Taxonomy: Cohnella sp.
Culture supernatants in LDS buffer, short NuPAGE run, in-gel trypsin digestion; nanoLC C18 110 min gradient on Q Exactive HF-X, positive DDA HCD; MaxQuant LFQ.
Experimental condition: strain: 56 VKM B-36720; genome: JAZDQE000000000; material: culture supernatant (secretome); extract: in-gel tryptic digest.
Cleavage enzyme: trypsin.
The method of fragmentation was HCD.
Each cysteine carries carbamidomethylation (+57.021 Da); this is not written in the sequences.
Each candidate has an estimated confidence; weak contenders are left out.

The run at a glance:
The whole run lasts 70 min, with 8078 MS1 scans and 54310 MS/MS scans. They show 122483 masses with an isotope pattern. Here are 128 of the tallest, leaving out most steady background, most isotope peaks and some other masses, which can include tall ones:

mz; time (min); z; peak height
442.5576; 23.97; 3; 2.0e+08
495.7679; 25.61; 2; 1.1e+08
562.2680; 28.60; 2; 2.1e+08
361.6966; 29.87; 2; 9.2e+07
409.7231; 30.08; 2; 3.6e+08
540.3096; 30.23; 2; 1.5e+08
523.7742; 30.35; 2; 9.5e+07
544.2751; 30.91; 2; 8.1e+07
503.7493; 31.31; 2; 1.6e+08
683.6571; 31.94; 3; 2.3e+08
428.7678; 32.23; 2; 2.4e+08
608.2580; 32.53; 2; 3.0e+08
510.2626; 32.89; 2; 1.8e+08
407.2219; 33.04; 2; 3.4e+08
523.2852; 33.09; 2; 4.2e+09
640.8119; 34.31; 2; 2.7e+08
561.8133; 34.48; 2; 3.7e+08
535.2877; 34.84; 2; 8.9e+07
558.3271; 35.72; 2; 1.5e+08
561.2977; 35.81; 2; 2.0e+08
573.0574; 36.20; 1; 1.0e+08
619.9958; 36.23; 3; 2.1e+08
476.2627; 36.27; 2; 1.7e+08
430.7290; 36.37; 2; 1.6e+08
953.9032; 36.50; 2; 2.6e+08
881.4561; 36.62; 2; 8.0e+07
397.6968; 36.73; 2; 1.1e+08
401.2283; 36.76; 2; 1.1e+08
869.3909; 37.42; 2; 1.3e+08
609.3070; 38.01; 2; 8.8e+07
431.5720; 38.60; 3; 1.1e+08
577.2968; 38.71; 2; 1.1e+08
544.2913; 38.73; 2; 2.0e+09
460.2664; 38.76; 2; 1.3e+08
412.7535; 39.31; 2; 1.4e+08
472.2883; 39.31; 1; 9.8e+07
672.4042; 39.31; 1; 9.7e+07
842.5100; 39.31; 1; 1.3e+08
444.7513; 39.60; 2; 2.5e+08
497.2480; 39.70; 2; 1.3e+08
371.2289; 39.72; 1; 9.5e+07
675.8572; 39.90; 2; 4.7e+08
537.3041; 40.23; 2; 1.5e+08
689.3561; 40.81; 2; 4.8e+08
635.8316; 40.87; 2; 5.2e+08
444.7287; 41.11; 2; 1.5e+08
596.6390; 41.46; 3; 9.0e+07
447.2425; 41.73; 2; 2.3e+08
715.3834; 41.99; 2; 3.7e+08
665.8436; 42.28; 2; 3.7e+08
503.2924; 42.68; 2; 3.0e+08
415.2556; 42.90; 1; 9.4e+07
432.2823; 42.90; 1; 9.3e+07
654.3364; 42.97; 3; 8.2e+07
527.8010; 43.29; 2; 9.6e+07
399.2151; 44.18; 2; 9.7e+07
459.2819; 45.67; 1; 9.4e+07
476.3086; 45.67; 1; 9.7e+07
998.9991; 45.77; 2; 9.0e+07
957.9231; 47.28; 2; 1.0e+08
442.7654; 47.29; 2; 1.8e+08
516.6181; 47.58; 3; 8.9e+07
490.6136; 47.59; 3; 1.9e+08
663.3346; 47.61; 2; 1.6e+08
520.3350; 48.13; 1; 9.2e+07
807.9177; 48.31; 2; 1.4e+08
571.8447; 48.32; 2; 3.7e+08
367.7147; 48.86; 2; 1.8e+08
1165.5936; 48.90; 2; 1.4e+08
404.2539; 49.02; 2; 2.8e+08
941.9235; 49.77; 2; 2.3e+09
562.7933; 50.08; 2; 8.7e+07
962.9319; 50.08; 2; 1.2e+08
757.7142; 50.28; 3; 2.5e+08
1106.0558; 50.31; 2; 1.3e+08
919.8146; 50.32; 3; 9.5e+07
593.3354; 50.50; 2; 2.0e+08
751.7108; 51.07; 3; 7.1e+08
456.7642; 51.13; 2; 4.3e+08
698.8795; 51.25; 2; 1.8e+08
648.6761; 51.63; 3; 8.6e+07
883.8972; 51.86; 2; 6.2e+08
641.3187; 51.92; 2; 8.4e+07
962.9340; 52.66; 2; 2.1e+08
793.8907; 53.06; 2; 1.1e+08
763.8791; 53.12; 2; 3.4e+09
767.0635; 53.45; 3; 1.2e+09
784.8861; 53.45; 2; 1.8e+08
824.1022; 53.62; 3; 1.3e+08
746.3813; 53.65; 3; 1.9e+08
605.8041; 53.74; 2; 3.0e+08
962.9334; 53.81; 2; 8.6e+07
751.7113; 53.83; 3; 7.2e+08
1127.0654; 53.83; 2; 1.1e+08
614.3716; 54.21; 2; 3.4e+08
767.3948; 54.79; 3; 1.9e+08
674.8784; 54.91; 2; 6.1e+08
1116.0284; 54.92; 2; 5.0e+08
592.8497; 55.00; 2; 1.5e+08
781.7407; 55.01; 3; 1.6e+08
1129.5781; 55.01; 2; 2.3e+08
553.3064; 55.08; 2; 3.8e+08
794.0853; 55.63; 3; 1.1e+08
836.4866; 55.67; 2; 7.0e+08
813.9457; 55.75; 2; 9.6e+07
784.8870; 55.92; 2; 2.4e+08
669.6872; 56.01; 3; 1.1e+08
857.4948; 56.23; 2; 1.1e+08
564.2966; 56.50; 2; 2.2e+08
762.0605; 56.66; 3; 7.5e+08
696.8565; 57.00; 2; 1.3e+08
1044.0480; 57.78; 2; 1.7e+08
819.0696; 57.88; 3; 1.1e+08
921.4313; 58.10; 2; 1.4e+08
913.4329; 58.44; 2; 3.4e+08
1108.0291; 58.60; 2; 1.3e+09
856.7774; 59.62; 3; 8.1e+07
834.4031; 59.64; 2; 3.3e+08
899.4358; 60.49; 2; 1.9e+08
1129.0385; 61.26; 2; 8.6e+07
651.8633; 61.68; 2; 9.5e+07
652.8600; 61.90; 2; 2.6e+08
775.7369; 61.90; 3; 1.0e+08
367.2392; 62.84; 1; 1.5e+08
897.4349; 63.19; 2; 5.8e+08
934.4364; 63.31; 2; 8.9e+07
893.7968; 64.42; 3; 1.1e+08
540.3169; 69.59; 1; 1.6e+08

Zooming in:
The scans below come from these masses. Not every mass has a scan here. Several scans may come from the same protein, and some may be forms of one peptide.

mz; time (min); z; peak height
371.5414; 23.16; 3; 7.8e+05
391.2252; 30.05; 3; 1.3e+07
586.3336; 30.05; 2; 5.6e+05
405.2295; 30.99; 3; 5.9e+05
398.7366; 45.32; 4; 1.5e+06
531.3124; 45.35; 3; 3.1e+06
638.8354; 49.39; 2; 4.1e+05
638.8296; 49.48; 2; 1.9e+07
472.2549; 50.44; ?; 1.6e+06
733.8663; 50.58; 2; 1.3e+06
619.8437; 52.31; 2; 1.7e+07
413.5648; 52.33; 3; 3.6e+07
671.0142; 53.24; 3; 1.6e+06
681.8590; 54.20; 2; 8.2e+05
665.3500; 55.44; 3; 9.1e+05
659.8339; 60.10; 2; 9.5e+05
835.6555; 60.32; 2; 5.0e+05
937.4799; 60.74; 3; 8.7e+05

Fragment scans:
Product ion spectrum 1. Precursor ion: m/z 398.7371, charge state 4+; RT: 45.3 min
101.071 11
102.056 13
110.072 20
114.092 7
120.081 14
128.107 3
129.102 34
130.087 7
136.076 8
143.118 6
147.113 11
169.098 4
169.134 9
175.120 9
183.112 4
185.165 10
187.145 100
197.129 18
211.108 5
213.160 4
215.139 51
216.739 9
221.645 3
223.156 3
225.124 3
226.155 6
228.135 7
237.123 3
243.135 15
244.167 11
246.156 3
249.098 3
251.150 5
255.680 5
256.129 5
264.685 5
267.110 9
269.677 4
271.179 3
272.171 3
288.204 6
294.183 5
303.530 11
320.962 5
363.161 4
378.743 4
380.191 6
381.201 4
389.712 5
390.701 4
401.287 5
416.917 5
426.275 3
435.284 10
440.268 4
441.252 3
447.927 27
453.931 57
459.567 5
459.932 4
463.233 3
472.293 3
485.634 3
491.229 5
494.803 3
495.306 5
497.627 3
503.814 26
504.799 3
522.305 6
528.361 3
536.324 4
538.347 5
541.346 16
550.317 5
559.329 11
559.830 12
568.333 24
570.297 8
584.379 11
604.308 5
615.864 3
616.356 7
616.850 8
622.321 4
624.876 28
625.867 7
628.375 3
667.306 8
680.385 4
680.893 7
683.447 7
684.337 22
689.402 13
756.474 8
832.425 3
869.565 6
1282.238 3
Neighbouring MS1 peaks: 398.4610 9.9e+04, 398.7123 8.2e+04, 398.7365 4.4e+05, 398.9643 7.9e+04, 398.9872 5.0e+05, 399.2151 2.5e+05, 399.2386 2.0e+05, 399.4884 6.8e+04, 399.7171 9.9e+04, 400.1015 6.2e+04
Proposed peptide: TLEIEHLLDRKPK (very high)
Peak labels:
- a2+, 187.15
- b2+, 215.14
- y1-H2O+, 129.10
- y10++, 624.88
- y8++, 503.81
- y9++, 568.33
- imm H, 110.07
- b2-H2O+, 197.13
- int LE, 243.14
- y11++, 689.40
- imm E, 102.06
- y9-H2O++ M+1, 559.83
- y9-H2O++, 559.33
- y1+, 147.11
- y2+, 244.17
- y7++, 435.28
- int EH, 267.11
- y6+, 756.47
- y10-NH3++, 616.36
- y1-NH3+, 130.09
- y11-NH3++, 680.89
- y7+, 869.57
- int IEH, 380.19
- y2-H2O+, 226.16
- y10+++, 416.92
- y8-NH3++, 495.31
- int HL, 251.15
- y4++, 264.69
- y11-H2O++, 680.39
- y11+++, 459.93
- y6++, 378.74
- int LE-H2O, 225.12
- y7-H2O++, 426.28
- int HL-CO, 223.16
- y8-H2O++, 494.80
- int EH-H2O, 249.10
- y12+++, 497.63
- y10-H2O++, 615.86
- y4+, 528.36

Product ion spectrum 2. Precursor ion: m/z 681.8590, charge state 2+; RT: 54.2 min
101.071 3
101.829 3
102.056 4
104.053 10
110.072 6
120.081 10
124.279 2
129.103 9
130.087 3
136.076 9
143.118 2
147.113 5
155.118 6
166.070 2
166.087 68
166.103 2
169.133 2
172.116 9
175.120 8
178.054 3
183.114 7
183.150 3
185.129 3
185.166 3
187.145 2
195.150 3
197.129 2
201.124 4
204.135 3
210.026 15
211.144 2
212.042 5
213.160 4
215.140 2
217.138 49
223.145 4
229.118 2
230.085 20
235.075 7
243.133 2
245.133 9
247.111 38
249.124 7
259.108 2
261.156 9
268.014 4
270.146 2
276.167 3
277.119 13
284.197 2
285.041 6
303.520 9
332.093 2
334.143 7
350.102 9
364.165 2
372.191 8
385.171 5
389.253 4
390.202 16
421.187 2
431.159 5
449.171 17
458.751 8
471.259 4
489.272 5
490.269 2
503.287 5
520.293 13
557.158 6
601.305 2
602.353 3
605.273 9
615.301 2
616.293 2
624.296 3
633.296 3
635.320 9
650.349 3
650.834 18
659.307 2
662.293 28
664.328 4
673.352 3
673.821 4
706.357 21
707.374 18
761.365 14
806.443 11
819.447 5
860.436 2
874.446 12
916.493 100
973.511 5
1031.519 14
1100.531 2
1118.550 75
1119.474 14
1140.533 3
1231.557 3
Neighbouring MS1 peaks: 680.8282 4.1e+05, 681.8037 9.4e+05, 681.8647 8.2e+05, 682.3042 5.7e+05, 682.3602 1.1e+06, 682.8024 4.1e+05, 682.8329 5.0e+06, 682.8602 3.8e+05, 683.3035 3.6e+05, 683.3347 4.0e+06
Proposed peptide: EFLVLVGPSGCGK (very high)
Peak labels:
- y7+, 662.29
- b3+, 390.20
- y8+, 761.37
- b2+, 277.12
- y9+, 874.45
- imm F, 120.08
- y1-H2O+, 129.10
- y6+, 605.27
- b3-H2O+, 372.19
- a2+, 249.12
- y1+, 147.11
- y10+, 973.51
- b4+, 489.27
- b4-H2O+, 471.26
- a1+, 102.06
- parent-NH3++, 673.35
- y2+, 204.14
- y1-NH3+, 130.09
- b5+, 602.35
- y4+, 421.19
- y3+, 364.17
- b2-H2O+, 259.11

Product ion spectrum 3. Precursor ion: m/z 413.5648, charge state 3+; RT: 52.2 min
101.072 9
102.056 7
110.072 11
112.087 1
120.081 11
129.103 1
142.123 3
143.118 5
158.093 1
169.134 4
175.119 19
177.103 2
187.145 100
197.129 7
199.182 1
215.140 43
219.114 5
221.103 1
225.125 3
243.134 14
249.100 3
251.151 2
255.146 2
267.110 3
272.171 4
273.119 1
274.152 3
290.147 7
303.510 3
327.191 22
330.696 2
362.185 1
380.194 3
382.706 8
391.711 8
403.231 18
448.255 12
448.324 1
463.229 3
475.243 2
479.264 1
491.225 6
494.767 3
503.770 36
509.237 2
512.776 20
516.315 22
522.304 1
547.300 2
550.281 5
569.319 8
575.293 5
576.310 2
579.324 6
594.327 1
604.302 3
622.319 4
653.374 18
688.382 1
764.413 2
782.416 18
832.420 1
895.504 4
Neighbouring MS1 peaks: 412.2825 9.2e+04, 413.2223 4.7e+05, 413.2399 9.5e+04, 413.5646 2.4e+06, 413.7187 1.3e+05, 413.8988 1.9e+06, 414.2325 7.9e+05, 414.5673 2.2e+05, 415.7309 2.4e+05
Against scan 1, this peptide measures about 353.25 Da lighter. Shared peaks include that scan's b2+. Shifted by that mass, divided by the ion's charge: scan 1's y4+ to 175.12 (y1+ here), y6+ to 403.23 (y3+ here), y7+ to 516.32 (y4+ here), y8++ to 327.19 (y5++ here), y9++ to 391.71 (y6++ here).
Proposed peptide: TLEIEHLLDR (very high)
Peak labels:
- a2+, 187.15
- b2+, 215.14
- y8-H2O++, 503.77
- y4+, 516.32
- y5++, 327.19
- y8++, 512.78
- y1+, 175.12
- y3+, 403.23
- y5+, 653.37
- y6+, 782.42
- int LE, 243.13
- y7++, 448.26
- imm H, 110.07
- y6++, 391.71
- y6-H2O++, 382.71
- y9++, 569.32
- b2-H2O+, 197.13
- imm E, 102.06
- y2+, 290.15
- y7+, 895.50
- int EH, 267.11
- int EH-H2O, 249.10
- int LE-H2O, 225.13
- int IEH, 380.19
- int EIEH, 509.24
- int HL, 251.15
- y6-H2O+, 764.41
- y2-NH3+, 273.12
- y1-NH3+, 158.09
- imm R-NH3, 112.09
- b6++, 362.19
- int HLLD, 479.26

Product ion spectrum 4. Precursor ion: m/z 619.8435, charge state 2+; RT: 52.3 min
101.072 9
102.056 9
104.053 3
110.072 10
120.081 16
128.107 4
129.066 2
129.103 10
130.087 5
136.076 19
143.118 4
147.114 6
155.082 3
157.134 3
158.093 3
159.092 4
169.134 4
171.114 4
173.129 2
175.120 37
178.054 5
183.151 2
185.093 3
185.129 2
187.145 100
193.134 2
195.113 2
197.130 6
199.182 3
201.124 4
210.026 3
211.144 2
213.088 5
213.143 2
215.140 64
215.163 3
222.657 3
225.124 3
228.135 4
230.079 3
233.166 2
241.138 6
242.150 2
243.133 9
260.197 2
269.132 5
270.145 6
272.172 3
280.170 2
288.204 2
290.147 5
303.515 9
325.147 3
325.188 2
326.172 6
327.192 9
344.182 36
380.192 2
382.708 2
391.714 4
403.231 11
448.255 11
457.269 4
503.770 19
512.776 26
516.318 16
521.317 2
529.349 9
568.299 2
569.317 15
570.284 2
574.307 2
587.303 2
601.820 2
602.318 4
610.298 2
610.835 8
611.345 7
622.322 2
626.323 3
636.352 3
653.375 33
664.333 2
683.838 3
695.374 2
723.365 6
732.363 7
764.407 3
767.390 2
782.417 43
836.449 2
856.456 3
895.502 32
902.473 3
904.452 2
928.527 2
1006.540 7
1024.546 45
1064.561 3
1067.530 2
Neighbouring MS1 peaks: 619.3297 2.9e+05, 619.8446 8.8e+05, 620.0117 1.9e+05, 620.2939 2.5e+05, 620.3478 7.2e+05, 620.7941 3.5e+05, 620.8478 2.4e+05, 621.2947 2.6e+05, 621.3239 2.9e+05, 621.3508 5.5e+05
Same neutral mass as scan 3, at another charge and at about the same time. Shared peaks include that scan's y5+, y5++, y6+, y6++, y7+, y7++, y8++ and y9++.
Proposed peptide: TLEIEHLLDR (very high)
Peak labels:
- a2+, 187.15
- b2+, 215.14
- y8+, 1024.55
- y6+, 782.42
- y1+, 175.12
- b3+, 344.18
- y5+, 653.38
- y7+, 895.50
- y8++, 512.78
- y8-H2O++, 503.77
- y4+, 516.32
- y9++, 569.32
- y7++, 448.26
- y3+, 403.23
- imm H, 110.07
- imm E, 102.06
- y5++, 327.19
- int LE, 243.13
- parent-H2O++, 610.84
- y8-H2O+, 1006.54
- b6+, 723.37
- b2-H2O+, 197.13
- b3-H2O+, 326.17
- y2+, 290.15
- b4+, 457.27
- y6++, 391.71
- b9+, 1064.56
- y6-H2O+, 764.41
- y1-NH3+, 158.09
- y5-NH3+, 636.35
- int LE-H2O, 225.12
- b7+, 836.45
- y6-H2O++, 382.71
- b5-H2O+, 568.30
- a6+, 695.37
- int IEH, 380.19

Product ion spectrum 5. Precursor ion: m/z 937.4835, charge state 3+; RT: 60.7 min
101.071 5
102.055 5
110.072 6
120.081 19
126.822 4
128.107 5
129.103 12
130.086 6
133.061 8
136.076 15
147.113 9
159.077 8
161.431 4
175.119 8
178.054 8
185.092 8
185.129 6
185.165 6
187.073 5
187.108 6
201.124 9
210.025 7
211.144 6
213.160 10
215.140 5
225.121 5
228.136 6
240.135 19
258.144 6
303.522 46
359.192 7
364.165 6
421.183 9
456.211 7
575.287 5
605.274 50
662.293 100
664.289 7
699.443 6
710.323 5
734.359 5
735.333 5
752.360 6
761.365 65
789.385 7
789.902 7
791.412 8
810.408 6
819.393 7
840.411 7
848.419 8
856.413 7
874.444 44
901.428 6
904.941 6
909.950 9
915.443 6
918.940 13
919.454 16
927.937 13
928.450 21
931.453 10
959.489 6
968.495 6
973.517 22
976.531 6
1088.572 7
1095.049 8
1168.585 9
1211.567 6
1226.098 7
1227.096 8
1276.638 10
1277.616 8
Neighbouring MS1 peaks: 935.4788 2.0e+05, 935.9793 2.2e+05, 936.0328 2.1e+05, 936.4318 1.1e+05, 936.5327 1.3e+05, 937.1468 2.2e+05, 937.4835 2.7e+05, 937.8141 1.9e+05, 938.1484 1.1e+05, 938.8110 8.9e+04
Proposed peptide: ASVTDFNLDIQDKEFLVLVGPSGCGK selected as M+1 (very high)
Peak labels:
- y7+, 662.29
- y8+, 761.37
- y6+, 605.27
- y9+, 874.44
- y10+, 973.52
- imm F, 120.08
- b3-H2O+, 240.14
- b16++, 918.94
- y1-H2O+, 129.10
- y23++, 1276.64
- parent-NH3+++, 931.45
- int LV, 213.16
- int VT, 201.12
- y4+, 421.18
- b16-H2O++, 909.95
- y1+, 147.11
- y21++, 1168.59
- b8+, 848.42
- y20++, 1095.05
- b2+, 159.08
- int PS, 185.09
- b4+, 359.19
- y22++, 1226.10
- b5-H2O+, 456.21
- y1-NH3+, 130.09
- b17++, 968.50
- b3+, 258.14
- int LV-CO, 185.17
- int NL, 228.14
- y2-NH3+, 187.11
- b17-H2O++, 959.49
- y3+, 364.17
- imm E, 102.06
- imm Q, 101.07
- b7+, 735.33

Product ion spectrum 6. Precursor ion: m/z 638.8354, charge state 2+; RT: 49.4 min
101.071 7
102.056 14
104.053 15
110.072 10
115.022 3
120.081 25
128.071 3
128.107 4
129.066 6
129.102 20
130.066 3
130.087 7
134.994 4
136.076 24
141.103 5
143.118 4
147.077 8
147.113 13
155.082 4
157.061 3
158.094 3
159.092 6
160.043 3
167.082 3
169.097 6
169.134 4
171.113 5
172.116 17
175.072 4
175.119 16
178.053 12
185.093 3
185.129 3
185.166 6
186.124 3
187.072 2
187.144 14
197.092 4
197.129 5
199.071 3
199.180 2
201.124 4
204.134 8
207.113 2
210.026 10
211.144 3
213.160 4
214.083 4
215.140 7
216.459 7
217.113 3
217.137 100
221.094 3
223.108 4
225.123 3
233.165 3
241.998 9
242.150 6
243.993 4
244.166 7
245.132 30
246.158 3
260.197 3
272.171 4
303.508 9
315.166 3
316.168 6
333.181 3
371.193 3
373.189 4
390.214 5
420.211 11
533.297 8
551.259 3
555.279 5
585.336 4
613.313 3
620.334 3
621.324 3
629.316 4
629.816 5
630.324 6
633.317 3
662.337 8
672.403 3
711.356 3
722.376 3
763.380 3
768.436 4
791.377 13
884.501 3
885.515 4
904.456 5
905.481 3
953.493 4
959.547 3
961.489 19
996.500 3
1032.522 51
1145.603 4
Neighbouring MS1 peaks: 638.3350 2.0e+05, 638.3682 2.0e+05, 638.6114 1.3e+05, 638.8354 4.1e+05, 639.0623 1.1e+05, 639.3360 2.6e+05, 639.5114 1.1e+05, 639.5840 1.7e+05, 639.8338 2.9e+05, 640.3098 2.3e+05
Proposed peptide: MIAGLEEISEGK (high)
Peak labels:
- a2+, 217.14
- y10+, 1032.52
- b2+, 245.13
- y1-H2O+, 129.10
- y9+, 961.49
- imm M, 104.05
- imm E, 102.06
- y7+, 791.38
- y1+, 147.11
- y4+, 420.21
- y6+, 662.34
- y5+, 533.30
- y2+, 204.13
- y1-NH3+, 130.09
- int AG-CO, 101.07
- int IAG, 242.15
- parent-NH3++, 630.32
- int AG, 129.07
- b3+, 316.17
- int GL, 171.11
- y8+, 904.46
- parent-H2O++, 629.82
- y11+, 1145.60
- int IS, 201.12
- b4+, 373.19
- int GL-CO, 143.12
- int IA, 185.13
- int AGLE, 371.19
- y3+, 333.18
- y2-H2O+, 186.12
- y3-H2O+, 315.17
- int EG, 187.07

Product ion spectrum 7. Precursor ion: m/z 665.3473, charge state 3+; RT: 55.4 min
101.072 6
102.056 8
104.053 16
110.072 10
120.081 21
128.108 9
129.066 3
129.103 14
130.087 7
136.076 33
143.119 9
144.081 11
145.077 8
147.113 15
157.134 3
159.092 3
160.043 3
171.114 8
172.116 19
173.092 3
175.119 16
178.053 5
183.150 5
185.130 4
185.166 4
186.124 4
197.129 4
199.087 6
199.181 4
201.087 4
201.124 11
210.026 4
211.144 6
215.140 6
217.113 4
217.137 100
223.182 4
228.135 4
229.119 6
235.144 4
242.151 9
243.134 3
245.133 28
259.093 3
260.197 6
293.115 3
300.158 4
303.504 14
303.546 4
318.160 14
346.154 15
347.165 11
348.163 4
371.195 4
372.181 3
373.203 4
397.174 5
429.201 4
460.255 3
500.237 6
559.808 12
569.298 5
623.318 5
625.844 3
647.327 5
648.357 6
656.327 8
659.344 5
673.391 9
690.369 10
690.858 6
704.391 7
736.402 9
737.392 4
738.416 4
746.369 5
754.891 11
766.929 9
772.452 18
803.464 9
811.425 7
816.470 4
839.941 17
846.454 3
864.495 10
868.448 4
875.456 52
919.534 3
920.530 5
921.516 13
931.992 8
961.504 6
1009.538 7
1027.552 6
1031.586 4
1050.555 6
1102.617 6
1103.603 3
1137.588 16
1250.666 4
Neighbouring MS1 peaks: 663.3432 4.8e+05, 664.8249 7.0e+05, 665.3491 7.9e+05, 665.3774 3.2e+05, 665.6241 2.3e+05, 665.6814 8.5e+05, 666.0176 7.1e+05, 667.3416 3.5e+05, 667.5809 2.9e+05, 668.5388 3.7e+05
Against scan 6, this peptide measures about 717.36 Da heavier. Shared peaks include that scan's b2+. Shifted by that mass: that scan's y1+ to 864.50 (y7+ here), y2+ to 921.52 (y8+ here), y3+ to 1050.56 (y9+ here), y4+ to 1137.59 (y10+ here), y5+ to 1250.67 (y11+ here).
Proposed peptide: MIAGLEEISEGKLYIGDR (very high)
Peak labels:
- a2+, 217.14
- y16++, 875.46
- imm Y, 136.08
- b2+, 245.13
- y15++, 839.94
- y1+, 175.12
- imm M, 104.05
- y10+, 1137.59
- y8+, 921.52
- y3+, 347.17
- y13++, 754.89
- int IS, 201.12
- y7+, 864.50
- y12++, 690.37
- int GL-CO, 143.12
- y6+, 736.40
- int IAG, 242.15
- imm E, 102.06
- int GL, 171.11
- y17++, 931.99
- y14++, 811.43
- int LE-CO, 215.14
- y9+, 1050.56
- int AG-CO, 101.07
- y5+, 623.32
- y10++, 569.30
- parent-H2O+++, 659.34
- y13-NH3++, 746.37
- int IA, 185.13
- y11+, 1250.67
- int AGLE, 371.20
- int GLE, 300.16
- int GLEE, 429.20
- int GK, 186.12
- int LE, 243.13
- int IA-CO, 157.13
- y4+, 460.26
- int EE, 259.09
- y11++, 625.84
- int AG, 129.07

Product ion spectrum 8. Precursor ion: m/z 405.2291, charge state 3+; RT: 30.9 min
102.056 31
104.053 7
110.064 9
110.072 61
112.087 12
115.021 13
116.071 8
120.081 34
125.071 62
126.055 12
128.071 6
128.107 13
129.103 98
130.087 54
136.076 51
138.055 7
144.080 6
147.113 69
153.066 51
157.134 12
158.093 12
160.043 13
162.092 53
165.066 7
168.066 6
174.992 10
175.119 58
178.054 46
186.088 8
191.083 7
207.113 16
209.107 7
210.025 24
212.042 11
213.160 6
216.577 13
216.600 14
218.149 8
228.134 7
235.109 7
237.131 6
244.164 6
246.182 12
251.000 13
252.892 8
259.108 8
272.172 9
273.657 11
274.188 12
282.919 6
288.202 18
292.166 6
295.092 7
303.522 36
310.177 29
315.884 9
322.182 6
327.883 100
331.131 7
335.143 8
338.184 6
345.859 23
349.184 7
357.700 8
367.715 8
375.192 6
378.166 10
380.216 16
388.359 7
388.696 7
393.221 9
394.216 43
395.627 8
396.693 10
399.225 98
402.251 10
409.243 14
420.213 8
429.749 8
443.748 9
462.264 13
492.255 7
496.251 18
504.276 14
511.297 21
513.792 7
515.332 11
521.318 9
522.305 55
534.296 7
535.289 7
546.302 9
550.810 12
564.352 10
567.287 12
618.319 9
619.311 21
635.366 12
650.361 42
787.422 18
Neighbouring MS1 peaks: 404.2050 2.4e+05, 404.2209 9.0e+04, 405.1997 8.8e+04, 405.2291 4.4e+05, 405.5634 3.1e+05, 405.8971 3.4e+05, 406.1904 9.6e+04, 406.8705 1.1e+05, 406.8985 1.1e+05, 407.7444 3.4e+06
Proposed peptide: (ac)-AGVRLEHVYK (very high)
Peak labels:
- parent-H2O+++, 399.23
- y1-H2O+, 129.10
- y1+, 147.11
- imm H, 110.07
- y8++, 522.31
- y1-NH3+, 130.09
- b2-H2O+, 153.07
- imm Y, 136.08
- b7-H2O++, 394.22
- b6-H2O+, 650.36
- imm E, 102.06
- y2+, 310.18
- b7-H2O+, 787.42
- y3+, 409.24
- y9++, 550.81
- imm R-NH3, 112.09
- y4++, 273.66
- b8-H2O++, 443.75
- y4+, 546.30
- b5-H2O+, 521.32
- y8-NH3++, 513.79
- b9++, 534.30
- y2-H2O+, 292.17

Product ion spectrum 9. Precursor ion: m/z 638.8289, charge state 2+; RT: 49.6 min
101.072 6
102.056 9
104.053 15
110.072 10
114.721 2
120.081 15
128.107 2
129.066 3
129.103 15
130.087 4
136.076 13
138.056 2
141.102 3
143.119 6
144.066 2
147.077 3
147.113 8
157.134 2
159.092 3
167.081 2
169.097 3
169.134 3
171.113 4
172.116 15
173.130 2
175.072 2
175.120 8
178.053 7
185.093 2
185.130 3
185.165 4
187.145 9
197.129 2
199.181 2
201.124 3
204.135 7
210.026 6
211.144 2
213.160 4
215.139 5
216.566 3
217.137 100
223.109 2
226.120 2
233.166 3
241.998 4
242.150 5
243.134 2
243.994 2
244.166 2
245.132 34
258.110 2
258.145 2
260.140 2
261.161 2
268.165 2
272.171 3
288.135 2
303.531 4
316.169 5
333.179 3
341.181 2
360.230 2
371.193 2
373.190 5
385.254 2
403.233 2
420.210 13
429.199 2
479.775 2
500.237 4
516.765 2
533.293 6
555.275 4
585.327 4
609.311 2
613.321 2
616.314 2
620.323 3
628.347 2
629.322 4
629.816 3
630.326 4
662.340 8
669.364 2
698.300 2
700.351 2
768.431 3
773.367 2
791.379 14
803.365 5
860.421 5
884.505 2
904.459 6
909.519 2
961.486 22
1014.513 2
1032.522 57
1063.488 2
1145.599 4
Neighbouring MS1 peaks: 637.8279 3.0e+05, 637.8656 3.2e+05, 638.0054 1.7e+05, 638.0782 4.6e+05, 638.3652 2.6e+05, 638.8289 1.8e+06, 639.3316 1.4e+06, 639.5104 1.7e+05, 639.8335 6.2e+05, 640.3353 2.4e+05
The same precursor as scan 6 and at about the same time. Recurring here: that scan's y4+, y5+, y6+, y7+, y8+, y9+, y10+ and y11+.
Proposed peptide: MIAGLEEISEGK (very high)
Peak labels:
- a2+, 217.14
- y10+, 1032.52
- b2+, 245.13
- y9+, 961.49
- imm M, 104.05
- y1-H2O+, 129.10
- y7+, 791.38
- y4+, 420.21
- imm E, 102.06
- y6+, 662.34
- y1+, 147.11
- y2+, 204.14
- y5+, 533.29
- int GL-CO, 143.12
- int AG-CO, 101.07
- y8+, 904.46
- int LE-CO, 215.14
- int IAG, 242.15
- b3+, 316.17
- b4+, 373.19
- y1-NH3+, 130.09
- y11+, 1145.60
- int GL, 171.11
- int IS, 201.12
- int AG, 129.07
- int IA, 185.13
- parent-H2O++, 629.82
- y3+, 333.18
- int IA-CO, 157.13
- y10-H2O+, 1014.51
- int IS-CO, 173.13
- int GLEE, 429.20
- int AGLE, 371.19
- y10++, 516.77
- int LE, 243.13
- y7-H2O+, 773.37

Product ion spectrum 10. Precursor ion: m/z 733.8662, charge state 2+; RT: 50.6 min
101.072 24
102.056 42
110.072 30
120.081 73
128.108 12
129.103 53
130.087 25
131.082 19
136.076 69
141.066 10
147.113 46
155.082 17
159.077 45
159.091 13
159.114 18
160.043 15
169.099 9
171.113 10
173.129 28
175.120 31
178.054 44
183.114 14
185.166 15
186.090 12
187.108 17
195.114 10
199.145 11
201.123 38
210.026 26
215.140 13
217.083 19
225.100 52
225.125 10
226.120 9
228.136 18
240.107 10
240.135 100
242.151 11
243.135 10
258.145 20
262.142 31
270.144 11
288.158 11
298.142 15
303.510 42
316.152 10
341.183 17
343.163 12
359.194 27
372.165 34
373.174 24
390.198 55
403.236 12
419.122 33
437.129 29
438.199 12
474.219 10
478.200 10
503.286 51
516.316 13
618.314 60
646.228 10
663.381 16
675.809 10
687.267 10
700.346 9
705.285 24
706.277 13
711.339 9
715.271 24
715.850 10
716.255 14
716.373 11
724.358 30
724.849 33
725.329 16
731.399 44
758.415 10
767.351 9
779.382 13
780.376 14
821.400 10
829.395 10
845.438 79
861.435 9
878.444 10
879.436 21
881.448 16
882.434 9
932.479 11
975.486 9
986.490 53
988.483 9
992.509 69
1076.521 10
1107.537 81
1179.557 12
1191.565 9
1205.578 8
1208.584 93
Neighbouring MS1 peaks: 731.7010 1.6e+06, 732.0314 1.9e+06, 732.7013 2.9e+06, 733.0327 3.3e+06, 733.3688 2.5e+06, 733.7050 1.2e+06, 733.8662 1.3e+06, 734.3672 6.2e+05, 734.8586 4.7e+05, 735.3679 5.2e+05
Proposed peptide: ASVTDFNLDIQDK selected as M+1 (very high)
Peak labels:
- b3-H2O+, 240.14
- y10+, 1208.58
- y9+, 1107.54
- y7+, 845.44
- imm F, 120.08
- y8+, 992.51
- y5+, 618.31
- y3+, 390.20
- y1-H2O+, 129.10
- y4+, 503.29
- y1+, 147.11
- b2+, 159.08
- y6+, 731.40
- int VT, 201.12
- parent-NH3++, 724.85
- y2+, 262.14
- parent-H2O++, 724.36
- int VT-CO, 173.13
- b4+, 359.19
- y1-NH3+, 130.09
- imm Q, 101.07
- y3-NH3+, 373.17
- b3+, 258.15
- a2+, 131.08
- int TD, 217.08
- int SV-CO, 159.11
- int NL, 228.14
- int SV, 187.11
- b4-H2O+, 341.18
- int VTD-H2O, 298.14
- int VT-H2O, 183.11
- int NLD, 343.16
- int SVT, 288.16
- int SVT-H2O, 270.14
- int IQ, 242.15
- b2-H2O+, 141.07
- b10+, 1076.52
- int VTD, 316.15
- b5+, 474.22
- int SV-H2O, 169.10
- y10-NH3+, 1191.57
- y8-NH3+, 975.49

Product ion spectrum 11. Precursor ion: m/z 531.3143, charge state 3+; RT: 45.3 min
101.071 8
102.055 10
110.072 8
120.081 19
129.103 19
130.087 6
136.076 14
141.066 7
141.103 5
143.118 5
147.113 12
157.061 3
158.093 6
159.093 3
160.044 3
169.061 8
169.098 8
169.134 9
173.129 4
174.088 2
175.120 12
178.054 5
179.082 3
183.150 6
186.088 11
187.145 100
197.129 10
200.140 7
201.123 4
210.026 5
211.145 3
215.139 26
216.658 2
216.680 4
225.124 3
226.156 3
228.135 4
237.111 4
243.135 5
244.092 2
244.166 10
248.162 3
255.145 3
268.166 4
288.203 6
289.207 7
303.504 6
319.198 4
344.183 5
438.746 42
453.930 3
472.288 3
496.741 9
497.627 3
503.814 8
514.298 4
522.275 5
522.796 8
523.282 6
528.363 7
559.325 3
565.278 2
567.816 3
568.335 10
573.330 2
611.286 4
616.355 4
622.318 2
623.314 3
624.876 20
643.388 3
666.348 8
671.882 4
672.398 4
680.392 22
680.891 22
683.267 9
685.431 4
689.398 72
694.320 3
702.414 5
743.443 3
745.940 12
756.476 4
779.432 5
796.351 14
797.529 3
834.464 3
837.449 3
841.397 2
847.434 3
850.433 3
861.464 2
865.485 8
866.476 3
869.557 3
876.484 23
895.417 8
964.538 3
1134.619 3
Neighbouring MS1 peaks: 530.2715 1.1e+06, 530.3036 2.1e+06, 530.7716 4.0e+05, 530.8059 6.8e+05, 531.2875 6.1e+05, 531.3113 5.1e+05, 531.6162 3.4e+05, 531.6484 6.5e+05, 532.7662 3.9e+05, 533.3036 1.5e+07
Same neutral mass as scan 1, in a different charge state and at about the same time. The peaks in common include scan 1's y4+, y6+, y7+, y8++, y9++, y10++, y11++ and y12+++.
Proposed peptide: TLEIEHLLDRKPK (very high)
Peak labels:
- a2+, 187.15
- y11++, 689.40
- b2+, 215.14
- y11-NH3++, 680.89
- y11-H2O++, 680.39
- y10++, 624.88
- y1-H2O+, 129.10
- y1+, 147.11
- y12++, 745.94
- y9++, 568.34
- b2-H2O+, 197.13
- y2+, 244.17
- imm E, 102.06
- imm H, 110.07
- y8++, 503.81
- y4+, 528.36
- y1-NH3+, 130.09
- b3+, 344.18
- int LE, 243.14
- y6+, 756.48
- int LE-H2O, 225.12
- y12+++, 497.63
- y9-H2O++, 559.33
- y2-H2O+, 226.16
- y7+, 869.56
- y5+, 643.39

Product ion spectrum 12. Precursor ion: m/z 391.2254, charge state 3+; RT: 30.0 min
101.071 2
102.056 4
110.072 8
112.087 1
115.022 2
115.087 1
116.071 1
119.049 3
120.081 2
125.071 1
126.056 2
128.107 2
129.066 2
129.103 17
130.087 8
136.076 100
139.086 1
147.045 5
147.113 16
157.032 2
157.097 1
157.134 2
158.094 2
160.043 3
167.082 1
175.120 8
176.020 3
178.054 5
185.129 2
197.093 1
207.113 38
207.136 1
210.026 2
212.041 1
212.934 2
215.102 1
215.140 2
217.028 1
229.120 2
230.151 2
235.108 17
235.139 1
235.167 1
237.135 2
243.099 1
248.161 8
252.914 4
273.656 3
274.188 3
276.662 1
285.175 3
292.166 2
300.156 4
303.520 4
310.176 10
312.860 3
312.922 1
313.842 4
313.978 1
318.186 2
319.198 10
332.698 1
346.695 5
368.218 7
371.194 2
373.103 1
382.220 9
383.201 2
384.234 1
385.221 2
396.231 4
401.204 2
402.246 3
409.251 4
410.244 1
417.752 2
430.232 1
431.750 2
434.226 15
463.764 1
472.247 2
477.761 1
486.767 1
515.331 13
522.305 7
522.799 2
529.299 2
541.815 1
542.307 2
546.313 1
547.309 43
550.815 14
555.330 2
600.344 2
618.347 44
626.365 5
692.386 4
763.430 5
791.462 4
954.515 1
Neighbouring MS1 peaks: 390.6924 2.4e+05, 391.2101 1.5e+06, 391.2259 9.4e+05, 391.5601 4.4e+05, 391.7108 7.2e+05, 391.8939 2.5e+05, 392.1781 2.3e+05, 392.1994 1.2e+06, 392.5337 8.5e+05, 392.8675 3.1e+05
Relative to scan 8, the neutral mass is about 42.01 Da lighter. Recurring here: that scan's y1+, y2+, y3+, y4+, y4++, y8++ and y9++.
Proposed peptide: AGVRLEHVYK (very high)
Peak labels:
- imm Y, 136.08
- y1-H2O+, 129.10
- y1+, 147.11
- y9++, 550.82
- y2+, 310.18
- b7++, 382.22
- imm H, 110.07
- y1-NH3+, 130.09
- y8++, 522.31
- b7+, 763.43
- b6+, 626.37
- y3+, 409.25
- imm E, 102.06
- y4++, 273.66
- b2+, 129.07
- b8++, 431.75
- a2+, 101.07
- parent-H2O+++, 385.22
- y9-NH3++, 542.31
- y2-H2O+, 292.17
- y4+, 546.31
- imm R-NH3, 112.09
- y9-H2O++, 541.82
- b4+, 384.23
- y7-H2O++, 463.76

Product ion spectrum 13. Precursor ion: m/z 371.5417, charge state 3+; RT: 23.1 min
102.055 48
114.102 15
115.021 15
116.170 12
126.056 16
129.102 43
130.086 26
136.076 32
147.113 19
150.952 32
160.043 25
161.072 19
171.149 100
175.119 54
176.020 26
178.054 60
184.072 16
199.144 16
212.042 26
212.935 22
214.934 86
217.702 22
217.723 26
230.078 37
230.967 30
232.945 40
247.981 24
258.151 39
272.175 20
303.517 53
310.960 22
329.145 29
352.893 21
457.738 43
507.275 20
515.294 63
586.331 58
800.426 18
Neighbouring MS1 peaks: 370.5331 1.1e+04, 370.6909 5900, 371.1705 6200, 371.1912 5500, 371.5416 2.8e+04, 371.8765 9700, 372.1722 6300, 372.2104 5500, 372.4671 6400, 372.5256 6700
Proposed peptide: VVNDVAPKDR (high)
Peak labels:
- a2+, 171.15
- y4+, 515.29
- y5+, 586.33
- y1+, 175.12
- y8++, 457.74
- y4++, 258.15
- int VND, 329.15
- y9++, 507.28
- y7+, 800.43
- b2+, 199.14

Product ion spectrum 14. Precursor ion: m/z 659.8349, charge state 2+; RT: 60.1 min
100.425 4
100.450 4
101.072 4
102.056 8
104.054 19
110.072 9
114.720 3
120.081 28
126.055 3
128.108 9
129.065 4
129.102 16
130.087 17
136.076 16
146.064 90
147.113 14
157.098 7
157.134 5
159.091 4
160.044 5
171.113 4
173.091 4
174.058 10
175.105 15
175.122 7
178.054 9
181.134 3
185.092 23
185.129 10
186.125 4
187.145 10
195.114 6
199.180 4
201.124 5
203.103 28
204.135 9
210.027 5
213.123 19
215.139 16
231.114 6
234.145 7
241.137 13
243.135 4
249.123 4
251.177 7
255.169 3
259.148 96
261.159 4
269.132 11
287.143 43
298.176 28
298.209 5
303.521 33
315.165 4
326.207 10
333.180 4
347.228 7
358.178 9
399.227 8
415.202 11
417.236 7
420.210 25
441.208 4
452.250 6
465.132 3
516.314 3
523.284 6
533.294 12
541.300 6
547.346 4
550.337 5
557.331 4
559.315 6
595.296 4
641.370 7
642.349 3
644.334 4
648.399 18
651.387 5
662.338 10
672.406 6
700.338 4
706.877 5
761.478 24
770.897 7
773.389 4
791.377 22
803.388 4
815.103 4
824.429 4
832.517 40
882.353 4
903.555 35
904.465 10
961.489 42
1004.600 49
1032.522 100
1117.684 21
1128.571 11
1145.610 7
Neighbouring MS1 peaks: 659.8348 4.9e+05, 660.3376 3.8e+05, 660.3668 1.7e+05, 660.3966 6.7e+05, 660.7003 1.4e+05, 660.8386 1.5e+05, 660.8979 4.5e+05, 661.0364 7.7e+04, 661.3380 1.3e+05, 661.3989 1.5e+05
Relative to scan 6, the neutral mass is about 42.00 Da heavier. Recurring here: that scan's y4+, y5+, y6+, y7+, y8+, y9+, y10+ and y11+.
Proposed peptide: (+26)-M(ox)IAGLEEISEGK (high)
Peak labels:
- y10+, 1032.52
- a2+, 259.15
- a1+, 146.06
- b2+, 287.14
- y9+, 961.49
- y4+, 420.21
- y7+, 791.38
- imm M, 104.05
- y1-NH3+, 130.09
- int LE-CO, 215.14
- y1-H2O+, 129.10
- y1+, 147.11
- y5+, 533.29
- b2-H2O+, 269.13
- b4+, 415.20
- y11-NH3+, 1128.57
- y6+, 662.34
- y8+, 904.47
- int IA, 185.13
- b1+, 174.06
- b3+, 358.18
- y2+, 204.14
- imm E, 102.06
- y11+, 1145.61
- int IS, 201.12
- int IA-CO, 157.13
- y2-H2O+, 186.13
- int LE, 243.14
- int GL, 171.11
- int AG, 129.07
- y3-H2O+, 315.17
- y3+, 333.18
- int AG-CO, 101.07

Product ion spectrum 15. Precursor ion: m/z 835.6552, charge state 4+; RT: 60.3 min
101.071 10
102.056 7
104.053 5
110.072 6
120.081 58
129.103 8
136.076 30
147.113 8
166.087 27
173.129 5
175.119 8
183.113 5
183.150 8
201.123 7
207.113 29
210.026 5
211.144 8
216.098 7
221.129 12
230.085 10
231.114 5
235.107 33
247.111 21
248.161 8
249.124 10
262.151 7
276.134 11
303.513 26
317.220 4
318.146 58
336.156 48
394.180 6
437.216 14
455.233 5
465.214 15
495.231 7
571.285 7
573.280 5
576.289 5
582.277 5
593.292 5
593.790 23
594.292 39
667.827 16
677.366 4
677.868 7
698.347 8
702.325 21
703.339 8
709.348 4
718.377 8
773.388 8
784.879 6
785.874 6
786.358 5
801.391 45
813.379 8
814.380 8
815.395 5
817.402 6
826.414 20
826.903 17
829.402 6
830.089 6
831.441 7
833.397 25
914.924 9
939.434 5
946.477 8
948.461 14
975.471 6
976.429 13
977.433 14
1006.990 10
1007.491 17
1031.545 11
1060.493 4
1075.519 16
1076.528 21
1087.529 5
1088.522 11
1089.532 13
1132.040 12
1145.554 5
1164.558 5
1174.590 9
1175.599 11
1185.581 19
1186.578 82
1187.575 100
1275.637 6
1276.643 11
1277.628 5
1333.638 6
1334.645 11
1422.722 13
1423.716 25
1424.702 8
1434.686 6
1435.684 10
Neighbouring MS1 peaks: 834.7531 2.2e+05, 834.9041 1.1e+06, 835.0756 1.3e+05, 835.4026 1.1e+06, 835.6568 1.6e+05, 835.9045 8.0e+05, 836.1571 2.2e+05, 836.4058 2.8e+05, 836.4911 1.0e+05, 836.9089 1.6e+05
Proposed peptide: DRDIAMVFQSYALYPHMNVYQNM(ox)AFGLK selected as M+1 (high)
Peak labels:
- y10+ M+1, 1187.58
- y10+, 1186.58
- imm F, 120.08
- b7+, 801.39
- imm Y, 136.08
- y14++, 833.40
- b6+, 702.33
- b9+, 1076.53
- y17++ M+1, 1007.49
- b8+, 948.46
- y19++, 1132.04
- int AFG, 276.13
- y18++, 1088.52
- y17++, 1006.99
- imm Q, 101.07
- y15++, 914.92
- y1+, 147.11
- y1-H2O+, 129.10
- b5+, 571.29
- imm H, 110.07
- y13++, 784.88
- b10-H2O+, 1145.55
- b10++, 582.28
- y9+, 1087.53
- b10-H2O++, 573.28
- imm M, 104.05
- y3+, 317.22

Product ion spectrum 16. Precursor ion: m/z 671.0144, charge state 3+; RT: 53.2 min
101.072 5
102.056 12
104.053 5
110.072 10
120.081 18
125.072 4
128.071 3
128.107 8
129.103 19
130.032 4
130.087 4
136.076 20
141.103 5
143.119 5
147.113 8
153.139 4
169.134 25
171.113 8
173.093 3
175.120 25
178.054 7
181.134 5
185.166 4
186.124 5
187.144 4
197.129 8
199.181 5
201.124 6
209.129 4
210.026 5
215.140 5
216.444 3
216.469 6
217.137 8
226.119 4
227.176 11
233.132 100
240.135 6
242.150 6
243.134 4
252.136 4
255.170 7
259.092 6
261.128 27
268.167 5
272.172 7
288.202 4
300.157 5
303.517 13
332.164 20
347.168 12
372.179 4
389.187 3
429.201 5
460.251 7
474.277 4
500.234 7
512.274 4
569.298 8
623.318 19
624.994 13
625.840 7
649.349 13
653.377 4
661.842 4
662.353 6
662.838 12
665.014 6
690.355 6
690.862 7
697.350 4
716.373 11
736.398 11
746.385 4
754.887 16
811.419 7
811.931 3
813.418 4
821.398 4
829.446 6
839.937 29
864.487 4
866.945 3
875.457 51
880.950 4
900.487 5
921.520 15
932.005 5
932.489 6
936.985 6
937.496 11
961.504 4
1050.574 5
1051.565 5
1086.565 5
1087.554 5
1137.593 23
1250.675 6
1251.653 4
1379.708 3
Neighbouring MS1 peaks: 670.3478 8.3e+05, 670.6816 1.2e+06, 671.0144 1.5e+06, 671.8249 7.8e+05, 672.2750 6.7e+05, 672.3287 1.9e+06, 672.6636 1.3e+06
Proposed peptide: M(ox)IAGLEEISEGKLYIGDR selected as M+1 (very high)
Peak labels:
- a2+, 233.13
- y16++, 875.46
- y15++, 839.94
- b2+, 261.13
- y1+, 175.12
- y10+, 1137.59
- imm Y, 136.08
- b3+, 332.16
- y5+, 623.32
- y13++, 754.89
- y8+, 921.52
- parent-CH4SO+++, 649.35
- y3+, 347.17
- imm E, 102.06
- y6+, 736.40
- y10++, 569.30
- b2-CH4SO+, 197.13
- int GL, 171.11
- y4+, 460.25
- y11++, 625.84
- y12++ M+1, 690.86
- y14++, 811.42
- y12++, 690.36
- int IAG, 242.15
- y11+, 1250.68
- parent-NH3+++, 665.01
- int IS, 201.12
- int EE, 259.09
- int LE-CO, 215.14
- int GL-CO, 143.12
- imm M, 104.05
- int GLE, 300.16
- b3-CH4SO+, 268.17
- int GK, 186.12
- y9+, 1050.57
- int GLEE, 429.20
- y17++, 932.01
- int LEE, 372.18
- y7+, 864.49
- int LE, 243.13
- y16-NH3++, 866.95
- y12+, 1379.71
- b4+, 389.19

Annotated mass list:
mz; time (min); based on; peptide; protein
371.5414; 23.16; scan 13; VVNDVAPKDR; ugpC
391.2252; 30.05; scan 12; AGVRLEHVYK; ugpC
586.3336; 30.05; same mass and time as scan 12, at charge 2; AGVRLEHVYK; ugpC
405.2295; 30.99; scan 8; (ac)-AGVRLEHVYK; ugpC
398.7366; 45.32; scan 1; TLEIEHLLDRKPK; ugpC
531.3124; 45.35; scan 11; TLEIEHLLDRKPK; ugpC
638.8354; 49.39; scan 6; MIAGLEEISEGK; ugpC
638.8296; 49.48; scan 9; MIAGLEEISEGK; ugpC
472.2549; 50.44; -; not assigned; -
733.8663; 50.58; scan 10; ASVTDFNLDIQDK selected as M+1; a variant or close relative of ugpC
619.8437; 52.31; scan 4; TLEIEHLLDR; ugpC
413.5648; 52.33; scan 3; TLEIEHLLDR; ugpC
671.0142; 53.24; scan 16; M(ox)IAGLEEISEGKLYIGDR selected as M+1; ugpC
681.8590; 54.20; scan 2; EFLVLVGPSGCGK; ugpC
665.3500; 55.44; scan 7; MIAGLEEISEGKLYIGDR; ugpC
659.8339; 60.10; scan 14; (+26)-M(ox)IAGLEEISEGK; ugpC
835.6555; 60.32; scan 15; DRDIAMVFQSYALYPHMNVYQNM(ox)AFGLK selected as M+1; ugpC
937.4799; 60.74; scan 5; ASVTDFNLDIQDKEFLVLVGPSGCGK selected as M+1; a variant or close relative of ugpC

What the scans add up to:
- Scans 1, 2, 3, 4, 5, 6, 7, 8, 9, 10, 11, 12, 13, 14, 15 and 16: 10 peptides of Sn-glycerol-3-phosphate ABC transporter ATP-binding protein UgpC (ugpC, A0ABT6TPR2, Cohnella hashimotonis) or of its close relatives.